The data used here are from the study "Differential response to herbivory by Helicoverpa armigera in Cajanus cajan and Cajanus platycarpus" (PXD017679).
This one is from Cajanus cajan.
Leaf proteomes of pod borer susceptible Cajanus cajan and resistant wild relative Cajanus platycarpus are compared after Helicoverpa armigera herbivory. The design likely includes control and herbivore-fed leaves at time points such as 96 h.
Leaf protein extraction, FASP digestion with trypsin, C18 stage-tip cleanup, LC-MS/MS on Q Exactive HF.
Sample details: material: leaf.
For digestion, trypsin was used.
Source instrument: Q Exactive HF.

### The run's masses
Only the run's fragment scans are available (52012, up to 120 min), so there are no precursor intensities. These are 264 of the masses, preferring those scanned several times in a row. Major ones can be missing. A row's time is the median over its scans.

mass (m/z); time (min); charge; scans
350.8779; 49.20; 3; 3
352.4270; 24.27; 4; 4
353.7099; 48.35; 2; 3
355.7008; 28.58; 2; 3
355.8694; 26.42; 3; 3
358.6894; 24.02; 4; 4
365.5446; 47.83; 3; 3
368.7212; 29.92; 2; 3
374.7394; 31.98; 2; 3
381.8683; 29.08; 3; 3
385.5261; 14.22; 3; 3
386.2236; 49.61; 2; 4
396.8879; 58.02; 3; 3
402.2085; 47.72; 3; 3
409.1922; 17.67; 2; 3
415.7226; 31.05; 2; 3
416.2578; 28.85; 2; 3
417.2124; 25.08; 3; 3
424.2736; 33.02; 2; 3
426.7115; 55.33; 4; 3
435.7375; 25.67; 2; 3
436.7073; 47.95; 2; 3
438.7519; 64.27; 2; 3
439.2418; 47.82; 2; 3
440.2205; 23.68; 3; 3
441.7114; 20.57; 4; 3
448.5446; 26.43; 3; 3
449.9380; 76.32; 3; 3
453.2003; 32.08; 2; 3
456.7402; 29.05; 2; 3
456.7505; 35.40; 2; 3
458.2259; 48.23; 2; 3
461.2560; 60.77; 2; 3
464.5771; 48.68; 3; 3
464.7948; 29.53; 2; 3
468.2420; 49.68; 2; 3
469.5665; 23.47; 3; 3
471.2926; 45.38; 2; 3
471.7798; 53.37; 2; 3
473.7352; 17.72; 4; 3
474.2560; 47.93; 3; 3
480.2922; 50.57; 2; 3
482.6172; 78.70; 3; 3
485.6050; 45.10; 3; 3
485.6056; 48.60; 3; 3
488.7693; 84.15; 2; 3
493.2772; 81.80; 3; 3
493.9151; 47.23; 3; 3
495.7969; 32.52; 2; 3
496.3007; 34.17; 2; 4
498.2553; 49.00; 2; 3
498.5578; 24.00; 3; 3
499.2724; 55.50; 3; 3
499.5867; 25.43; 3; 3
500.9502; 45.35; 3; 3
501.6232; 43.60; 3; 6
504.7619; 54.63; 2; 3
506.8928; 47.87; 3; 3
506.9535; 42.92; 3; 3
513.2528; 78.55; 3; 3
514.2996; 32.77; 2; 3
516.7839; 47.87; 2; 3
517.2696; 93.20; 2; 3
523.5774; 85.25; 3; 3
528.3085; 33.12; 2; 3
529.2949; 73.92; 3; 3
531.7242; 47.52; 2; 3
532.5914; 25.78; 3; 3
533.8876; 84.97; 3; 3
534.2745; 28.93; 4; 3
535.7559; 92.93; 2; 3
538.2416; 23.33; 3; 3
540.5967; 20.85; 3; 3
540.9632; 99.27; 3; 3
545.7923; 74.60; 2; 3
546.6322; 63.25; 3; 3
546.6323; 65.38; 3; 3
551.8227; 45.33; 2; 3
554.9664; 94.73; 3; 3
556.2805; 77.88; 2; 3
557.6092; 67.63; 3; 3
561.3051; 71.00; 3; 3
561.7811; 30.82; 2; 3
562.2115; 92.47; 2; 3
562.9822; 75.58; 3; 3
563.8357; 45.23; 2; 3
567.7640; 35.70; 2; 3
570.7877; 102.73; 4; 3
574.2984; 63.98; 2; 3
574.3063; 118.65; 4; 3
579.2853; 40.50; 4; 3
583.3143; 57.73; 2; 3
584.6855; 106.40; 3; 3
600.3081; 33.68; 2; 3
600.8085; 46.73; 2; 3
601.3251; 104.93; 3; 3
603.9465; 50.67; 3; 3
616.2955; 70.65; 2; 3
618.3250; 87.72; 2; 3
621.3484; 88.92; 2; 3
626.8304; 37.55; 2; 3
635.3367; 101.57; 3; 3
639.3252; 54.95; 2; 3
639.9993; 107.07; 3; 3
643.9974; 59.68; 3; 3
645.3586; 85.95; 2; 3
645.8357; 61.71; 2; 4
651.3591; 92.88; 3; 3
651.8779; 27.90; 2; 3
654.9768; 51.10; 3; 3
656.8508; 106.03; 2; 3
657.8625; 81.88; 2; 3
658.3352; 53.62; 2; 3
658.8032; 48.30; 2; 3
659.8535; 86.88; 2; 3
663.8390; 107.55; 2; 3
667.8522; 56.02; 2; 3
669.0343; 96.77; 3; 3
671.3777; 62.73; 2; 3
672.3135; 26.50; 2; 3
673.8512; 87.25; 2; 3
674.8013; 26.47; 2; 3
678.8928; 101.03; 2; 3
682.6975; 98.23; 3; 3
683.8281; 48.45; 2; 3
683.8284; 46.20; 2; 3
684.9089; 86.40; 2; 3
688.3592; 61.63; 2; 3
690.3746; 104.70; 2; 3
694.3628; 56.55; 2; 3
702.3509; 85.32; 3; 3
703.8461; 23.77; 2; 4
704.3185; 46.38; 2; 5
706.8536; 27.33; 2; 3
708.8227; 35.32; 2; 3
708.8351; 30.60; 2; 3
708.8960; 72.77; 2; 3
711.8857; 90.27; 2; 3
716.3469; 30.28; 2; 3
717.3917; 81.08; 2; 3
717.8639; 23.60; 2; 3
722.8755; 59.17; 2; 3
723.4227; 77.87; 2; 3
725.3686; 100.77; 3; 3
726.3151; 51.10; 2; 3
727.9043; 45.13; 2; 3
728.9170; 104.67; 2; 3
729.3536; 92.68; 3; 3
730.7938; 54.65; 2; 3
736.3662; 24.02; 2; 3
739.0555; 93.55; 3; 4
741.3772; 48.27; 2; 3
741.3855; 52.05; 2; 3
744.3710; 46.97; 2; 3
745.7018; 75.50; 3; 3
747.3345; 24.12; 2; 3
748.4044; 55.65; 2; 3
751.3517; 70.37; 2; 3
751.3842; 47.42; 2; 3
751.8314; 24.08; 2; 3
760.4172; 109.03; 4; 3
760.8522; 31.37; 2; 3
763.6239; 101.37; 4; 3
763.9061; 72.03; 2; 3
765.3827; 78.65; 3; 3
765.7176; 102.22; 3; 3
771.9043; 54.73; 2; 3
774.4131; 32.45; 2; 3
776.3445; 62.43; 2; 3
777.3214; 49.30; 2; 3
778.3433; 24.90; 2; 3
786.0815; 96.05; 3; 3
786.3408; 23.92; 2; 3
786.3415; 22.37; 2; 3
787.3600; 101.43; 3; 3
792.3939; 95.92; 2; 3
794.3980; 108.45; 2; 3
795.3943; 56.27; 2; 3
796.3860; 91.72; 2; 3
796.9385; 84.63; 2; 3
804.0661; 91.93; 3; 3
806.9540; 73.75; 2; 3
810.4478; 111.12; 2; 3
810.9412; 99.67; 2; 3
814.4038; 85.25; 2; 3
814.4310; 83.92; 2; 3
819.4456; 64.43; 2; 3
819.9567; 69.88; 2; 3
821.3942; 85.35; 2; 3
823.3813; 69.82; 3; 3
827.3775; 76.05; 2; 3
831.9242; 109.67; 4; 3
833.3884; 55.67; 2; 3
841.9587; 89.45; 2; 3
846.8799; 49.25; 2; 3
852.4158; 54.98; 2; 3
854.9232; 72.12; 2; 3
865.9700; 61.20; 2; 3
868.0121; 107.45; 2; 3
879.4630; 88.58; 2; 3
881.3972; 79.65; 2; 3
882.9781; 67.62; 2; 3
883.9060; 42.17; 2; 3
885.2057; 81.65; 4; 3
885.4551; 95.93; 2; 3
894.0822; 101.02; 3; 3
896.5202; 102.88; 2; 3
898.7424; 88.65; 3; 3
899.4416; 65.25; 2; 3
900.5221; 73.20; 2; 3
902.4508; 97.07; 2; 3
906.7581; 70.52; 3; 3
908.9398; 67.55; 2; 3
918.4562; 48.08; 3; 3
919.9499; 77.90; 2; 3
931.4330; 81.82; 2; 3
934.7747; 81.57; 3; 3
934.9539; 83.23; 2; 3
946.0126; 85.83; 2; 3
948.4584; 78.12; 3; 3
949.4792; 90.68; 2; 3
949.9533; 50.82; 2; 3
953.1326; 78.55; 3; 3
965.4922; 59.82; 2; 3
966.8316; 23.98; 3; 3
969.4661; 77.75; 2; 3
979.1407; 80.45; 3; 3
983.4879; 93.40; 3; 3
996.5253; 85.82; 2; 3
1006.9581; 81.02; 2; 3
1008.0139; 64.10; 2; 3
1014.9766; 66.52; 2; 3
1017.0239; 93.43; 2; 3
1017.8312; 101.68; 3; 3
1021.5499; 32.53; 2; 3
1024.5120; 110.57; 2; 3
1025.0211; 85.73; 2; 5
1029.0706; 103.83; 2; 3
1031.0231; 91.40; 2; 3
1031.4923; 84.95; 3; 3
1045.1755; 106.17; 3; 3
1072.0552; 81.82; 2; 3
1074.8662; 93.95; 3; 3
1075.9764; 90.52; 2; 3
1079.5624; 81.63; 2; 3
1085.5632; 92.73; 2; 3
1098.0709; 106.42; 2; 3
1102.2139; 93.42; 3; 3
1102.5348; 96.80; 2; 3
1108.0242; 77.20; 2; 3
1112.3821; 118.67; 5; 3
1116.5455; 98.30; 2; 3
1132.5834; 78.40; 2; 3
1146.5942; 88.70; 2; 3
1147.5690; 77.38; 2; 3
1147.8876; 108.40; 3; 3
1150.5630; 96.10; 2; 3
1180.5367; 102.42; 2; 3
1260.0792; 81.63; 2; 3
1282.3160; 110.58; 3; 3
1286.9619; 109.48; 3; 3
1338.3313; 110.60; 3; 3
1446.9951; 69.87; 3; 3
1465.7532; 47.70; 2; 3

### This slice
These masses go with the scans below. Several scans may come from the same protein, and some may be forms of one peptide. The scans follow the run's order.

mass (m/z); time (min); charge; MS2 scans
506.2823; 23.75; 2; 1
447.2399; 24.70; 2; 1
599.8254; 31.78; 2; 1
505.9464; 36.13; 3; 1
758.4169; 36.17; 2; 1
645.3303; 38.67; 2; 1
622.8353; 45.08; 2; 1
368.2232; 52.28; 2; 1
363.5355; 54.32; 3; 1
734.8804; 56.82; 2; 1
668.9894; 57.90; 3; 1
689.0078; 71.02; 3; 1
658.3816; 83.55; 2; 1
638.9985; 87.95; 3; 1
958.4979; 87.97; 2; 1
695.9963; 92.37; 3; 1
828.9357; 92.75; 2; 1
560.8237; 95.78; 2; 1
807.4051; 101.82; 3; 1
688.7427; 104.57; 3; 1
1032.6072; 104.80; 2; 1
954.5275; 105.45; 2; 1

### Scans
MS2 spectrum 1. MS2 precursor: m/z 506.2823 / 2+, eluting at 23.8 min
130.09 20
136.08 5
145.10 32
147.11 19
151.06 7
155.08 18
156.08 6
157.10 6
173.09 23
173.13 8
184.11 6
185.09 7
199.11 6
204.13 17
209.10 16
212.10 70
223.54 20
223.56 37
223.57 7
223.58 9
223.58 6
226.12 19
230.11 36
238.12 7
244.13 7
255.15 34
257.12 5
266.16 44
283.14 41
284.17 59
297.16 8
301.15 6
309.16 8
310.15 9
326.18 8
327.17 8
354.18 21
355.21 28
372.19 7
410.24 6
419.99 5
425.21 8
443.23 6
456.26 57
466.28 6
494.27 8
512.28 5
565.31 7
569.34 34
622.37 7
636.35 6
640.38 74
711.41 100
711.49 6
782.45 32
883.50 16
Fragment annotation:
y1 +K 147.11
y2 +H 284.17
y3 +A 355.21
y4 +T 456.26
y5 +I 569.34
y6 +A 640.38
y7 +A 711.41
y8 +A 782.45
y9 +T 883.50
b3 +GAT 230.11
b4 +A 301.15
b5 +A 372.19
b6 +A 443.23
y1-NH3 130.09
y2-H2O 266.16
y6-H2O 622.37
b3-H2O 212.10
b4-H2O 283.14
b5-H2O 354.18
b6-H2O 425.21
internal AT-CO 145.10
internal AT-H2O 155.08
internal AT 173.09
internal AH 209.10
internal ATA-H2O 226.12
internal ATA 244.13
internal TAH 310.15
Proposed peptide: GATAAAITAHK
Conf.: secure

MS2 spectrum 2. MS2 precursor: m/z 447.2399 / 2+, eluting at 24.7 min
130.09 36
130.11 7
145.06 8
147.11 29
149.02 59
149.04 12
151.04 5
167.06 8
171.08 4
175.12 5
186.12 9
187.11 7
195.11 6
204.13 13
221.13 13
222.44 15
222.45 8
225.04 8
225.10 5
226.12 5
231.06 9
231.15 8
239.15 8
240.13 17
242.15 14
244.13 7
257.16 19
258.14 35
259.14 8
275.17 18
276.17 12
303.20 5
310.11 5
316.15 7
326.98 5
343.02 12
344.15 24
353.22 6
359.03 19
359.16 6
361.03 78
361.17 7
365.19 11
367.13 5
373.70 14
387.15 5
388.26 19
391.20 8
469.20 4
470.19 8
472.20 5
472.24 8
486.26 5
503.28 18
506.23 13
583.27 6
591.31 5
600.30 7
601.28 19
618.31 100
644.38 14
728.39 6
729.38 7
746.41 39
Fragment annotation:
y1 +K 147.11
y2 +Q 275.17
y3 +L 388.26
y4 +D 503.28
y5 +D 618.31
y6 +K 746.41
y6²⁺ 373.70
b2 +FK 276.17
b3 +D 391.20
b4 +D 506.23
y1-NH3 130.09
y2-H2O 257.16
y2-NH3 258.14
y4-NH3 486.26
y5-H2O 600.30
y5-NH3 601.28
y6-H2O 728.39
y6-NH3 729.38
y6-NH3²⁺ 365.19
b2-NH3 259.14
internal DD 231.06
internal LQ 242.15
internal KD 244.13
internal DDL 344.15
internal KDD 359.16
internal DDLQ 472.20
internal KDDL 472.24
Proposed peptide: FKDDLQK
Conf.: secure

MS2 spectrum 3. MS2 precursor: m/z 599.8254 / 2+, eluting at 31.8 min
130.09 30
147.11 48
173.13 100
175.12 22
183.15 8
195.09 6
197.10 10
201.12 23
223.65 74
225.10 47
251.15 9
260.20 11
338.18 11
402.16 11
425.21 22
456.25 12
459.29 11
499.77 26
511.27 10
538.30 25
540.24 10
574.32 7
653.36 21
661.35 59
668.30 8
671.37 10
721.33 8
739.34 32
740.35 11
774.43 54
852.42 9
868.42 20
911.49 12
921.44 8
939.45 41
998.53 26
Fragment annotation:
y1 +K 147.11
y2 +I 260.20
y4 +QA 459.29
y5 +D 574.32
y6 +S 661.35
y7 +L 774.43
y8 +H 911.49
y8²⁺ 456.25
y9 +S 998.53
y9²⁺ 499.77
b2 +TV 201.12
b4 +SH 425.21
b5 +L 538.30
b7 +SD 740.35
b8 +Q 868.42
b9 +A 939.45
y1-NH3 130.09
b9-H2O 921.44
a2 173.13
internal SH-CO 197.10
internal SH 225.10
internal HL 251.15
internal SHL 338.18
internal SDQA 402.16
Proposed peptide: TVSHLSDQAIK
Conf.: secure

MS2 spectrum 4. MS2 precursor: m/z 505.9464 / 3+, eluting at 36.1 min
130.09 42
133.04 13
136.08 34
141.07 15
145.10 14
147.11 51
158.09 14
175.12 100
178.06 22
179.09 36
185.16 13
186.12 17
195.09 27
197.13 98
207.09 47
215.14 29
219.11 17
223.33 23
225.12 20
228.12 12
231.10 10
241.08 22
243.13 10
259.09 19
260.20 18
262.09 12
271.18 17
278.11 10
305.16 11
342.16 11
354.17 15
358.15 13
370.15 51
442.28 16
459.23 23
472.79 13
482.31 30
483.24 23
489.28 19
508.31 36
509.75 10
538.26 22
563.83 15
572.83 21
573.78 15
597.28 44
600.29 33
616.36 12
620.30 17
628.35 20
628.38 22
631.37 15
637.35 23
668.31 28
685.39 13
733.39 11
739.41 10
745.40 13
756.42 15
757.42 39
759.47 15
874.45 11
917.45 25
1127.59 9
Fragment annotation:
y1 +K 147.11
y2 +I 260.20
y5 +EEL 631.37
y6 +K 759.47
y8²⁺ +GK 472.79
y9²⁺ +A 508.31
y10²⁺ +E 572.83
y11²⁺ +E 637.35
b2 +EL 243.13
y1-NH3 130.09
y10-H2O²⁺ 563.83
y11-H2O²⁺ 628.35
y12-NH3²⁺ 685.39
b2-H2O 225.12
b3-H2O 354.17
a2 215.14
Proposed peptide: ELEEAGKKEELIK
Conf.: secure

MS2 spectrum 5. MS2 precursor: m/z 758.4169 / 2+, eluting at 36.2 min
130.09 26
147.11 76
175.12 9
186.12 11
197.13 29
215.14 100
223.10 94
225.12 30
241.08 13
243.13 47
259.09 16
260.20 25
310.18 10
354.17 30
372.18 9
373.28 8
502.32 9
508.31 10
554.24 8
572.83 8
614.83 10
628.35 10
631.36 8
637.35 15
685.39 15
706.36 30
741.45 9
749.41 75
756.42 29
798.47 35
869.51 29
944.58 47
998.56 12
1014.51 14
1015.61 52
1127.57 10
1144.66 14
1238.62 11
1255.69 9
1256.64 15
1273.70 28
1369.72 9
Same neutral mass as scan 4, in a different charge state and at about the same time. Shared peaks include scan 4's b2, y1, y2, y5, y9²⁺, y10²⁺ and y11²⁺.
Fragment annotation:
y1 +K 147.11
y2 +I 260.20
y3 +L 373.28
y4 +E 502.32
y5 +E 631.36
y8 +GKK 944.58
y9 +A 1015.61
y9²⁺ 508.31
y10 +E 1144.66
y10²⁺ 572.83
y11 +E 1273.70
y11²⁺ 637.35
b2 +EL 243.13
b3 +E 372.18
b9 1014.51
b11 +EL 1256.64
b12 +I 1369.72
y1-NH3 130.09
y6-H2O 741.45
y11-H2O 1255.69
y11-H2O²⁺ 628.35
y12-NH3²⁺ 685.39
b2-H2O 225.12
b3-H2O 354.17
b5-H2O 554.24
b11-H2O 1238.62
a2 215.14
precursor-H2O²⁺ 749.41
internal GK 186.12
internal EE-H2O 241.08
internal EE 259.09
Proposed peptide: ELEEAGKKEELIK
Conf.: secure

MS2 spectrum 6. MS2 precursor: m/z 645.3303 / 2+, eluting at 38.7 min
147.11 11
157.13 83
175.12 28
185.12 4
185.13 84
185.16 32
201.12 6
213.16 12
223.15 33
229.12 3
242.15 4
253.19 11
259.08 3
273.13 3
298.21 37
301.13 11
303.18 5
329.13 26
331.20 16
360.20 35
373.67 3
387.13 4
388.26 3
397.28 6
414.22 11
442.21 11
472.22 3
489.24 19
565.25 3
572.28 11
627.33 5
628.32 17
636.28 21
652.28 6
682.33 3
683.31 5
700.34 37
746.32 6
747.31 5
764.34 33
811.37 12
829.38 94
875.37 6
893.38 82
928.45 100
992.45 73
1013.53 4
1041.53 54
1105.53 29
Fragment annotation:
y1 +R 175.12
y2 +Q 303.18
y3 +G 360.20
y4 +E 489.24
y5 +M(ox) 636.28
y6 +Q 764.34
y7 +E 893.38
y8 +V 992.45
y9 +I 1105.53
b2 +AI 185.13
b3 +I 298.21
b4 +V 397.28
y4-NH3 472.22
y5-CH4SO 572.28
y6-CH4SO 700.34
y6-H2O 746.32
y6-NH3 747.31
y6-H2O²⁺ 373.67
y7-CH4SO 829.38
y7-H2O 875.37
y8-CH4SO 928.45
y9-CH4SO 1041.53
a2 157.13
internal IV-CO 185.16
internal VE-CO 201.12
internal IV 213.16
internal VE 229.12
Proposed peptide: AIIVEQM(ox)EGQR
Conf.: secure

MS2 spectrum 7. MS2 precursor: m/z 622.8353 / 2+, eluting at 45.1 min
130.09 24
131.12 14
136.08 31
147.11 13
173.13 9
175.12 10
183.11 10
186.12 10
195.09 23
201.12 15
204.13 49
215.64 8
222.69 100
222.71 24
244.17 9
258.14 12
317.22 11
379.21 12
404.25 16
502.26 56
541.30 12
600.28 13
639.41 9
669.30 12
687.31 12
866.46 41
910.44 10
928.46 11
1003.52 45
Fragment annotation:
y1 +K 147.11
y2 +G 204.13
y3 +L 317.22
y4 +S 404.25
y8 866.46
y9 +H 1003.52
y9²⁺ 502.26
b3 +LQH 379.21
b8 928.46
y1-NH3 130.09
y2-H2O 186.12
b8-H2O 910.44
internal IS-CO 173.13
internal IS-H2O 183.11
internal HG 195.09
internal IS 201.12
internal SLG 258.14
imm Y 136.08
Proposed peptide: LQHGEYISLGK
Conf.: secure

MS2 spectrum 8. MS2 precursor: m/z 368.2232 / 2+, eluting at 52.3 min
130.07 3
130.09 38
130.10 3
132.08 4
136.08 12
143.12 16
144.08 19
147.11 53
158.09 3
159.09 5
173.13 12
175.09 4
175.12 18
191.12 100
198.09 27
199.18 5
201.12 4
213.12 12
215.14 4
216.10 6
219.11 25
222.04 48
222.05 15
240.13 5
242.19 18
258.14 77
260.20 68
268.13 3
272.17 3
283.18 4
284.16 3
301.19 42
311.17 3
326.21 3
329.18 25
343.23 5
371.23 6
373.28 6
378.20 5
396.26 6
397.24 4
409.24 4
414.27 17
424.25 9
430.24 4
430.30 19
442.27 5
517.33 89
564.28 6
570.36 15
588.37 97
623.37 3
Fragment annotation:
y1 +K 147.11
y2 +L 260.20
y3 +L 373.28
y4 +G 430.30
y5 +S 517.33
y6 +A 588.37
b2 +FA 219.11
y1-NH3 130.09
y2-H2O 242.19
y6-H2O 570.36
a2 191.12
internal ASG-H2O 198.09
internal ASG 216.10
internal SGL-H2O 240.13
internal SGL 258.14
internal ASGL 329.18
internal SGLL 371.23
Proposed peptide: FASGLLK
Conf.: secure

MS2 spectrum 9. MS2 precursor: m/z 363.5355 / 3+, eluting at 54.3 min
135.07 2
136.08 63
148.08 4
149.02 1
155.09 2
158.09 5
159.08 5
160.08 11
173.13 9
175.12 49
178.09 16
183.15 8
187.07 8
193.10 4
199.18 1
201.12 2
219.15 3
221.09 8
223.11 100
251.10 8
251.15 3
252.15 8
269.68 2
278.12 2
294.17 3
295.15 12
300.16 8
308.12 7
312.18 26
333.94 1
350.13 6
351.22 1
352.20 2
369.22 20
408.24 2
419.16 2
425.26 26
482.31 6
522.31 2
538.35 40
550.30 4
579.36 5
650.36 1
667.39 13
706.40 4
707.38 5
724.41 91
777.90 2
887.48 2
Fragment annotation:
y1 +R 175.12
y2 +H 312.18
y3 +I 425.26
y4 +L 538.35
y4²⁺ 269.68
y5 +E 667.39
y6 +G 724.41
y7 +Y 887.48
b2 +IS 201.12
y1-NH3 158.09
y2-H2O 294.17
y2-NH3 295.15
y3-NH3 408.24
y5-NH3 650.36
y6-H2O 706.40
y6-NH3 707.38
a2 173.13
internal GE-CO 159.08
internal GE 187.07
internal YG-CO 193.10
internal YG 221.09
internal SY-CO 223.11
internal SY 251.10
internal IH 251.15
internal GEL 300.16
internal SYG 308.12
internal YGE 350.13
imm Y 136.08
Proposed peptide: ISYGELIHR via the M+1 peak
Conf.: secure

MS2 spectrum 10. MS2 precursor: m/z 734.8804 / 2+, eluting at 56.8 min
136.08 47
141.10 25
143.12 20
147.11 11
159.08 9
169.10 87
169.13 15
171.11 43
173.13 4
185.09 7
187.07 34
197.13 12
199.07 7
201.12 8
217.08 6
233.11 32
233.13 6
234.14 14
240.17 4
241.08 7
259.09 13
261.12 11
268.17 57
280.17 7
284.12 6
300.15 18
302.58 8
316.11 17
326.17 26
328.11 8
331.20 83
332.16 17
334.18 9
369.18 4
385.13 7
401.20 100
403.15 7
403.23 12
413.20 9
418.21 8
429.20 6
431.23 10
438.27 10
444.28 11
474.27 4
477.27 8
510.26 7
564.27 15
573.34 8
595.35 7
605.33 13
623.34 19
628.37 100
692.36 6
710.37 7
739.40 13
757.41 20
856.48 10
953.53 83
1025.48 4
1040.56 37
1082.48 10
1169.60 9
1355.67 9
Fragment annotation:
y1 +K 147.11
y2 +S 234.14
y3 +P 331.20
y4 +L 444.28
y6 +PS 628.37
y7 +E 757.41
y8 +V 856.48
y9 +P 953.53
y9²⁺ 477.27
y10 +S 1040.56
y11 +E 1169.60
y13 +GE 1355.67
b2 +LG 171.11
b3 +E 300.15
b4 +E 429.20
b10 1025.48
y7-H2O 739.40
a2 143.12
a4 401.20
internal GEE 316.11
internal PVE 326.17
internal GEES 403.15
internal ESPV 413.20
internal PVEPS 510.26
internal PVEPSL 623.34
Proposed peptide: LGEESPVEPSLPSK
Conf.: secure

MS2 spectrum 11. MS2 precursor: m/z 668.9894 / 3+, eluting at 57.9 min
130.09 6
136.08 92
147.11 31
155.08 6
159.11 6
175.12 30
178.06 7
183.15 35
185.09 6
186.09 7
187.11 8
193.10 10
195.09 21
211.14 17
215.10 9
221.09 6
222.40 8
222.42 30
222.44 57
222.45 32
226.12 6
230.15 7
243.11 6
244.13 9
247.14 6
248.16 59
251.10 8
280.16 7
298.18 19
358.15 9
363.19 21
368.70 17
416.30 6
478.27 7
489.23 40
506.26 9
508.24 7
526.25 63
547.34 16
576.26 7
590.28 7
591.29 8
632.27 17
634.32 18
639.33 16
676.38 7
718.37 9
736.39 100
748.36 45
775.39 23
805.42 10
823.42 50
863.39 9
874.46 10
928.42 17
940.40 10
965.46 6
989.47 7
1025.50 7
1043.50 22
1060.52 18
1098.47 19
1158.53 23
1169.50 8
Fragment annotation: none made
Proposed peptide: not identified

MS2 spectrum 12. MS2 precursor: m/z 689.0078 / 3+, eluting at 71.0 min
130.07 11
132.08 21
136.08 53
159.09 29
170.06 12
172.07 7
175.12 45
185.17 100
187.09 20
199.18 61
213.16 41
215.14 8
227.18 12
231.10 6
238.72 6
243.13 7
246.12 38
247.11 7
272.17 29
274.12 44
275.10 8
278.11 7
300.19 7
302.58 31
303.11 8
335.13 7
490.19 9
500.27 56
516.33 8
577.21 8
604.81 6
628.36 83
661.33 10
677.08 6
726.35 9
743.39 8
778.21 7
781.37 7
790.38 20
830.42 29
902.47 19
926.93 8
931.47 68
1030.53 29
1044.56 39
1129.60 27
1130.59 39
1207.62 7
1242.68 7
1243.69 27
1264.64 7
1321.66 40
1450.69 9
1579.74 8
Fragment annotation:
y1 +R 175.12
y2 +P 272.17
y4 +PM 500.27
y5 +K 628.36
y6 +D 743.39
y7 +S 830.42
y8 +T 931.47
y9 +L 1044.56
y10 +Y 1207.62
y11 +G 1264.64
y12 +G 1321.66
y12²⁺ 661.33
y13 +E 1450.69
y14 +E 1579.74
y14²⁺ 790.38
y16²⁺ +SW 926.93
b2 +LV 213.16
b3 +S 300.19
y14-H2O²⁺ 781.37
b6-H2O 726.35
a2 185.17
internal LT 215.14
internal SW-CO 246.12
internal SW 274.12
internal GGY 278.11
imm Y 136.08
imm W 159.09
Proposed peptide: LVSWEEGGYLTSDKPMPR
Conf.: secure
Another precursor seems to contribute: LLEYGNMLVQEQENVKR, 3+, precursor 688.36. Ions: b2 227.18, y4 516.33, y7 902.47, y8 1030.53, y9 1129.60, y10 1242.68

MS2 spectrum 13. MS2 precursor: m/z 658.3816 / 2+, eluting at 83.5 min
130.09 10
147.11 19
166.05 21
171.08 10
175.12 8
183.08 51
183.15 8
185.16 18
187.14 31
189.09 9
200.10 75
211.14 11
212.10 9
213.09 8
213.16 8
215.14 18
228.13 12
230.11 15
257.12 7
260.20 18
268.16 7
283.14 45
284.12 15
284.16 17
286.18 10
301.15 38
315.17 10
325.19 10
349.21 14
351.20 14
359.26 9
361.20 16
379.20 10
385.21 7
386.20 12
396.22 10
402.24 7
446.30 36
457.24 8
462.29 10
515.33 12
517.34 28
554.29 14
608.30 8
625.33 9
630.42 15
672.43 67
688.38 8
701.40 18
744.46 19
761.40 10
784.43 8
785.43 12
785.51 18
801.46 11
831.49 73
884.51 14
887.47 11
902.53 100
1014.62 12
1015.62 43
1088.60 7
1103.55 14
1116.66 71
Fragment annotation:
y1 +K 147.11
y2 +L 260.20
y3 +V 359.26
y4 +S 446.30
y5 +A 517.34
y6 +L 630.42
y7 +N 744.46
y8 +S 831.49
y9 +A 902.53
y10 +L 1015.62
y11 +T 1116.66
b2 +AQ 200.10
b3 +T 301.15
y1-NH3 130.09
b2-NH3 183.08
b3-H2O 283.14
b3-NH3 284.12
b4-H2O 396.22
b6-H2O 554.29
internal VL-CO 185.16
internal TL-CO 187.14
internal QT-H2O 212.10
internal VL 213.16
internal TL 215.14
internal NL 228.13
internal QT 230.11
internal TLA-H2O 268.16
internal TLA 286.18
internal SNL 315.17
internal LASN 386.20
Proposed peptide: AQTLASNLASVLK
Conf.: secure

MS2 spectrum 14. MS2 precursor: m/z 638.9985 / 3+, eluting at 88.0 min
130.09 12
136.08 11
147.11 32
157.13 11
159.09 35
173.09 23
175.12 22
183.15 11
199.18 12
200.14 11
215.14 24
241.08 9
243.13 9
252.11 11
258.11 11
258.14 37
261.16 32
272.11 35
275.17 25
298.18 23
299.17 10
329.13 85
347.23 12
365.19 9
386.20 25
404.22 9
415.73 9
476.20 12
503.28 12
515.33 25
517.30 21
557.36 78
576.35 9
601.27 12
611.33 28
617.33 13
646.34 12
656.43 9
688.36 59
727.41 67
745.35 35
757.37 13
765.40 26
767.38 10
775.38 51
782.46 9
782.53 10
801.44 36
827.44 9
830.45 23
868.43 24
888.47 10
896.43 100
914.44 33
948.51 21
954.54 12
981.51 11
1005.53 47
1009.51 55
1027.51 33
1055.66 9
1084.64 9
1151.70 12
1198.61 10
Fragment annotation:
y1 +K 147.11
y2 +Q 275.17
y3 +E 404.22
y4 +I 517.30
y5 +E 646.34
y6 +E 775.38
y7 +I 888.47
b7 914.44
b8 +L 1027.51
y1-NH3 130.09
y2-NH3 258.14
y3-H2O 386.20
y6-H2O 757.37
b6-H2O 767.38
b7-H2O 896.43
b8-H2O 1009.51
a2 173.09
internal WREE 601.27
imm W 159.09
Proposed peptide: EALWREELIEEIEQK
Conf.: secure

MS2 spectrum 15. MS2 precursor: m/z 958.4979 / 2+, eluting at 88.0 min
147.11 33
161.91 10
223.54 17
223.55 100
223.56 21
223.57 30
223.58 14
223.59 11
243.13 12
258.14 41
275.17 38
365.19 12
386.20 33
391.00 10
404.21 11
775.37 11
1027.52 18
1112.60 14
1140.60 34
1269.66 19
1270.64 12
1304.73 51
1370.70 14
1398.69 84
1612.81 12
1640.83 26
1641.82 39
Fragment annotation:
y1 +K 147.11
y2 +Q 275.17
y3 +E 404.21
y6 +EEI 775.37
b8 1027.52
b9 +I 1140.60
b10 +E 1269.66
b11 +E 1398.69
b13 +IE 1640.83
y2-NH3 258.14
y3-H2O 386.20
y9-H2O 1112.60
a13 1612.81
internal EL 243.13
Proposed peptide: EALWREELIEEIEQK via the M+1 peak
Conf.: secure

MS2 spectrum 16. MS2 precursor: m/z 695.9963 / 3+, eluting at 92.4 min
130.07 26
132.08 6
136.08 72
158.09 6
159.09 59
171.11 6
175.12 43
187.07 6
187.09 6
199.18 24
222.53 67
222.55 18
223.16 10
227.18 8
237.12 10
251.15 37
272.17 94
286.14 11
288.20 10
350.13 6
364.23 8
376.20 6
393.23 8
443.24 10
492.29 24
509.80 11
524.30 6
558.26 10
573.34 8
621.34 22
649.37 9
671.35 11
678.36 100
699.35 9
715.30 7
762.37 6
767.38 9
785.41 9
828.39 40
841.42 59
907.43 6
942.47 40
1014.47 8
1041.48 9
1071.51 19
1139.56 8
Fragment annotation:
y1 +R 175.12
y3 +FA 393.23
y4 +V 492.29
y5 +E 621.34
y6 +G 678.36
y7 +Y 841.42
y8 +T 942.47
y9 +E 1071.51
b2 +LH 251.15
b3 +L 364.23
b6 +GDY 699.35
b7 +E 828.39
b8 +W 1014.47
y1-NH3 158.09
y3-NH3 376.20
a2 223.16
a6 671.35
internal LG 171.11
internal GE 187.07
internal LGD 286.14
internal YGE 350.13
imm Y 136.08
imm W 159.09
Proposed peptide: LHLGDYEWETYGEVFAR via the M+1 peak
Conf.: secure

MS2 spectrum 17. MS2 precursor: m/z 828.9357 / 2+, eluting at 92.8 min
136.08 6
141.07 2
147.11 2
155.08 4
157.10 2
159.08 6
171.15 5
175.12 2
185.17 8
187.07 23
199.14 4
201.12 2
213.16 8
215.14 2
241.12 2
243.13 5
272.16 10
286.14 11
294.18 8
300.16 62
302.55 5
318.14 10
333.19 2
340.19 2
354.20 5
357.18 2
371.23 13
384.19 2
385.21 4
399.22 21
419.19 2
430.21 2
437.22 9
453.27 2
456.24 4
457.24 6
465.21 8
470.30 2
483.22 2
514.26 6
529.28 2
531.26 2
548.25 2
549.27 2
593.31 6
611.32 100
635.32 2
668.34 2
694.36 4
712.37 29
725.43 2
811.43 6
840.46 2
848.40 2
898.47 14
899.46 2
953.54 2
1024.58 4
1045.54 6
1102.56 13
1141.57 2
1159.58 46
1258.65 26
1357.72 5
Fragment annotation:
y1 +K 147.11
y2 +F 294.18
y3 +Y 457.24
y4 +G 514.26
y5 +P 611.32
y6 +T 712.37
y7 +V 811.43
y8 +S 898.47
y9 +F 1045.54
y10 +G 1102.56
y11 +G 1159.58
y12 +V 1258.65
y13 +V 1357.72
b2 +GE 187.07
b3 +I 300.16
b4 +V 399.22
y6-H2O 694.36
y11-H2O 1141.57
a2 159.08
a3 272.16
a4 371.23
internal PG 155.08
internal VG 157.10
internal VV-CO 171.15
internal IV-CO 185.17
internal VV 199.14
internal VT 201.12
internal IV 213.16
internal EI-CO 215.14
internal EI 243.13
internal PGY 318.14
internal SVTP 385.21
internal TPGY 419.19
internal PGYF 465.21
imm Y 136.08
Proposed peptide: GEIVVGGFSVTPGYFK
Conf.: secure

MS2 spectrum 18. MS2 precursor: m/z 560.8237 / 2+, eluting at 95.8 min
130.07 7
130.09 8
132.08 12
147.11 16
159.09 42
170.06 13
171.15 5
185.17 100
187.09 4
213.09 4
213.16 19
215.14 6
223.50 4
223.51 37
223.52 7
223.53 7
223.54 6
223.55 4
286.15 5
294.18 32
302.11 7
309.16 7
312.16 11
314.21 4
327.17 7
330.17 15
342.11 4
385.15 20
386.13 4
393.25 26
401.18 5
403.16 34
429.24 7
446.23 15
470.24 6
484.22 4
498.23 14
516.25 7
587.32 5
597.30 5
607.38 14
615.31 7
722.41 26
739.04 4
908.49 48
Fragment annotation:
y1 +K 147.11
y2 +F 294.18
y3 +V 393.25
y5 +TI 607.38
y6 +D 722.41
y7 +W 908.49
b2 +LV 213.16
b5 +WDT 615.31
y1-NH3 130.09
y7-NH3²⁺ 446.23
b5-H2O 597.30
a2 185.17
a5 587.32
internal TI 215.14
internal VW 286.15
internal WD 302.11
internal DTI-H2O 312.16
internal TIV 314.21
internal DTI 330.17
internal WDT-H2O 385.15
internal VWD 401.18
internal WDT 403.16
internal DTIV 429.24
internal WDTI 516.25
imm W 159.09
Proposed peptide: LVWDTIVFK
Conf.: secure

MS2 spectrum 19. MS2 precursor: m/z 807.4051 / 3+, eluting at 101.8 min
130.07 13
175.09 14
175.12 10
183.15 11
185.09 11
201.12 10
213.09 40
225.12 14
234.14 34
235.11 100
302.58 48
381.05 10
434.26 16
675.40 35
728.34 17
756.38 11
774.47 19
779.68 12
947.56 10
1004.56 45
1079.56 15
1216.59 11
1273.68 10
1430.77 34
Fragment annotation:
y2 +SK 234.14
y4 +SI 434.26
y6 +LQ 675.40
y7 +V 774.47
y9 +TE 1004.56
y13 1430.77
y19²⁺ 1079.56
a2 235.11
internal PD-CO 185.09
internal TV 201.12
internal PD 213.09
internal PDLC(cam)NK 728.34
Proposed peptide: DFPDLC(cam)NKPETVTEVLQSISK
Conf.: probable

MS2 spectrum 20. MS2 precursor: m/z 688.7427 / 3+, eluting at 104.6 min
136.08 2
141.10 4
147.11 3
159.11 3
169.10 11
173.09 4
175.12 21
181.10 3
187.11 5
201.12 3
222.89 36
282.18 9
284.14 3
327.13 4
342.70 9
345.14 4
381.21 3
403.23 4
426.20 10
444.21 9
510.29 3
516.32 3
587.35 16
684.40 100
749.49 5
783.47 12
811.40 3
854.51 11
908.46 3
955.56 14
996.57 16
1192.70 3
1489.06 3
Fragment annotation:
y1 +R 175.12
y3 +LD 403.23
y4 +I 516.32
y5 +A 587.35
y6 +P 684.40
y6²⁺ 342.70
y7 +V 783.47
y8 +A 854.51
y9 +T 955.56
b4 345.14
b5 +V 444.21
b10 996.57
b4-H2O 327.13
b5-H2O 426.20
b12-H2O 1192.70
internal PA-CO 141.10
internal PA 169.10
internal AT 173.09
internal TV 201.12
internal PAI 282.18
internal PAILD 510.29
Proposed peptide: GDATVLKPTLLTAVPAILDR
Conf.: secure

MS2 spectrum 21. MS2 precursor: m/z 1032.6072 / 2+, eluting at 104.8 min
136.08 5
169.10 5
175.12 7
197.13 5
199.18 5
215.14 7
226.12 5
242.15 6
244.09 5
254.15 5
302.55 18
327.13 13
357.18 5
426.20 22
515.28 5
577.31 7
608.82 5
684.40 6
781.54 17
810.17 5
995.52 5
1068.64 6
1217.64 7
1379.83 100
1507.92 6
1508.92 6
Fragment annotation:
y1 +R 175.12
y6 684.40
y10 1068.64
y13 +PTL 1379.83
y14 +K 1507.92
b3 +GDA 244.09
b4-H2O 327.13
b5-H2O 426.20
internal PA 169.10
internal VP 197.13
internal TL 215.14
y14 iso1 1508.92
Proposed peptide: GDATVLKPTLLTAVPAILDR
Conf.: probable

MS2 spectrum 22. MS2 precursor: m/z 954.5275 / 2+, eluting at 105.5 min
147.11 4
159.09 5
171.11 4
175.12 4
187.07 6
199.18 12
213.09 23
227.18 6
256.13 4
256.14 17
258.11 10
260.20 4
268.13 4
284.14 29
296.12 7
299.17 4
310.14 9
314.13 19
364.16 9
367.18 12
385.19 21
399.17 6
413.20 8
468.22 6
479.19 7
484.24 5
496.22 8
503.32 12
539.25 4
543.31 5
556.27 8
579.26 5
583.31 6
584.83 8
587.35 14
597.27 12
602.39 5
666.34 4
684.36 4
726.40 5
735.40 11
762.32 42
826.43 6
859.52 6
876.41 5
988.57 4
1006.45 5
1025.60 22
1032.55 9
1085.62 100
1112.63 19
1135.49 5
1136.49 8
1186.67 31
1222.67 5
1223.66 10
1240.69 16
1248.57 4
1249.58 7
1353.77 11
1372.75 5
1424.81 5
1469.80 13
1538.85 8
Fragment annotation:
y1 +K 147.11
y2 +L 260.20
y5 +TAA 503.32
y6 +V 602.39
y9 +SGL 859.52
y10 +E 988.57
y11 +P 1085.62
y11²⁺ 543.31
y12 +T 1186.67
y13 +W 1372.75
y14 +P 1469.80
y14²⁺ 735.40
b2 +LL 227.18
y12-H2O²⁺ 584.83
y14-H2O²⁺ 726.40
a2 199.18
internal PES-H2O 296.12
internal PDP 310.14
internal PES 314.13
internal PWT-H2O 367.18
internal PWT 385.19
internal DPW 399.17
internal PESGL 484.24
internal PDPW 496.22
internal PESGLV 583.31
internal PDPWT 597.27
imm W 159.09
Proposed peptide: LLPDPWTPESGLVTAALK
Conf.: secure

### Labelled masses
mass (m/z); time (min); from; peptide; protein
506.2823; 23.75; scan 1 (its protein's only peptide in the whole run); GATAAAITAHK; Histone H1.2 (A0A151TK83) (rests on one peptide)
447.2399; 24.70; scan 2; FKDDLQK; Long-chain-fatty-acid--CoA ligase 3 (A0A151SA95)
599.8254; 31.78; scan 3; TVSHLSDQAIK; Uncharacterized protein (A0A151RX86)
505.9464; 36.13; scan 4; ELEEAGKKEELIK; Uncharacterized protein (A0A151RX86)
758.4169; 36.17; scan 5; ELEEAGKKEELIK; Uncharacterized protein (A0A151RX86)
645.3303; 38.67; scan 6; AIIVEQM(ox)EGQR; Uncharacterized protein (A0A151RX86)
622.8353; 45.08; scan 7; LQHGEYISLGK; Long-chain-fatty-acid--CoA ligase 3 (A0A151SA95)
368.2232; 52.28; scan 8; FASGLLK; Long-chain-fatty-acid--CoA ligase 3 (A0A151SA95)
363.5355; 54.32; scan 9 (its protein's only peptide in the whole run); ISYGELIHR via the M+1 peak; 4-coumarate--CoA ligase-like 9 (A0A151RB04) (rests on one peptide)
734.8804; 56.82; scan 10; LGEESPVEPSLPSK; Long-chain-fatty-acid--CoA ligase 3 (A0A151SA95)
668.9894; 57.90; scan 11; unknown; -
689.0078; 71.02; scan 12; LVSWEEGGYLTSDKPMPR; Long-chain-fatty-acid--CoA ligase 3 (A0A151SA95)
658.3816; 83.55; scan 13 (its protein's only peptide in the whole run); AQTLASNLASVLK; 4-coumarate--CoA ligase-like 9 (A0A151RB04) (rests on one peptide)
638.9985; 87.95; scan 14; EALWREELIEEIEQK; Uncharacterized protein (A0A151RX86)
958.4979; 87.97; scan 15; EALWREELIEEIEQK via the M+1 peak; Uncharacterized protein (A0A151RX86)
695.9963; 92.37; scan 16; LHLGDYEWETYGEVFAR via the M+1 peak; Long-chain-fatty-acid--CoA ligase 3 (A0A151SA95)
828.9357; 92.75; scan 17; GEIVVGGFSVTPGYFK; Long-chain-fatty-acid--CoA ligase 3 (A0A151SA95)
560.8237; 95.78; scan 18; LVWDTIVFK; Long-chain-fatty-acid--CoA ligase 3 (A0A151SA95)
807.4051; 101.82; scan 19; DFPDLC(cam)NKPETVTEVLQSISK; Long-chain-fatty-acid--CoA ligase 3 (A0A151SA95)
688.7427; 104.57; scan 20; GDATVLKPTLLTAVPAILDR; Long-chain-fatty-acid--CoA ligase 3 (A0A151SA95)
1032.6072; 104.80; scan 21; GDATVLKPTLLTAVPAILDR; Long-chain-fatty-acid--CoA ligase 3 (A0A151SA95)
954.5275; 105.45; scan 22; LLPDPWTPESGLVTAALK; Long-chain-fatty-acid--CoA ligase 3 (A0A151SA95)

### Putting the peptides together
- Scans 2, 7, 8, 10, 12, 16, 17, 18, 19, 20, 21 and 22: 11 peptides of Long-chain-fatty-acid--CoA ligase 3 (KK1_026471, A0A151SA95). These scans cover residues 129-145, 149-155, 265-278, 370-389, 433-441, 514-547, 592-602, 651-671, 689-706 and 716-722 of its 725 residues.
- Scans 3, 4, 5, 6, 14 and 15: 4 peptides of Uncharacterized protein (KK1_031193, A0A151RX86). These scans cover residues 119-129, 136-146, 201-215 and 221-233 of its 233 residues.
- Scans 9 and 13: 2 peptides of 4-coumarate--CoA ligase-like 9 (KK1_038861, A0A151RB04). These scans cover residues 62-83 of its 565 residues.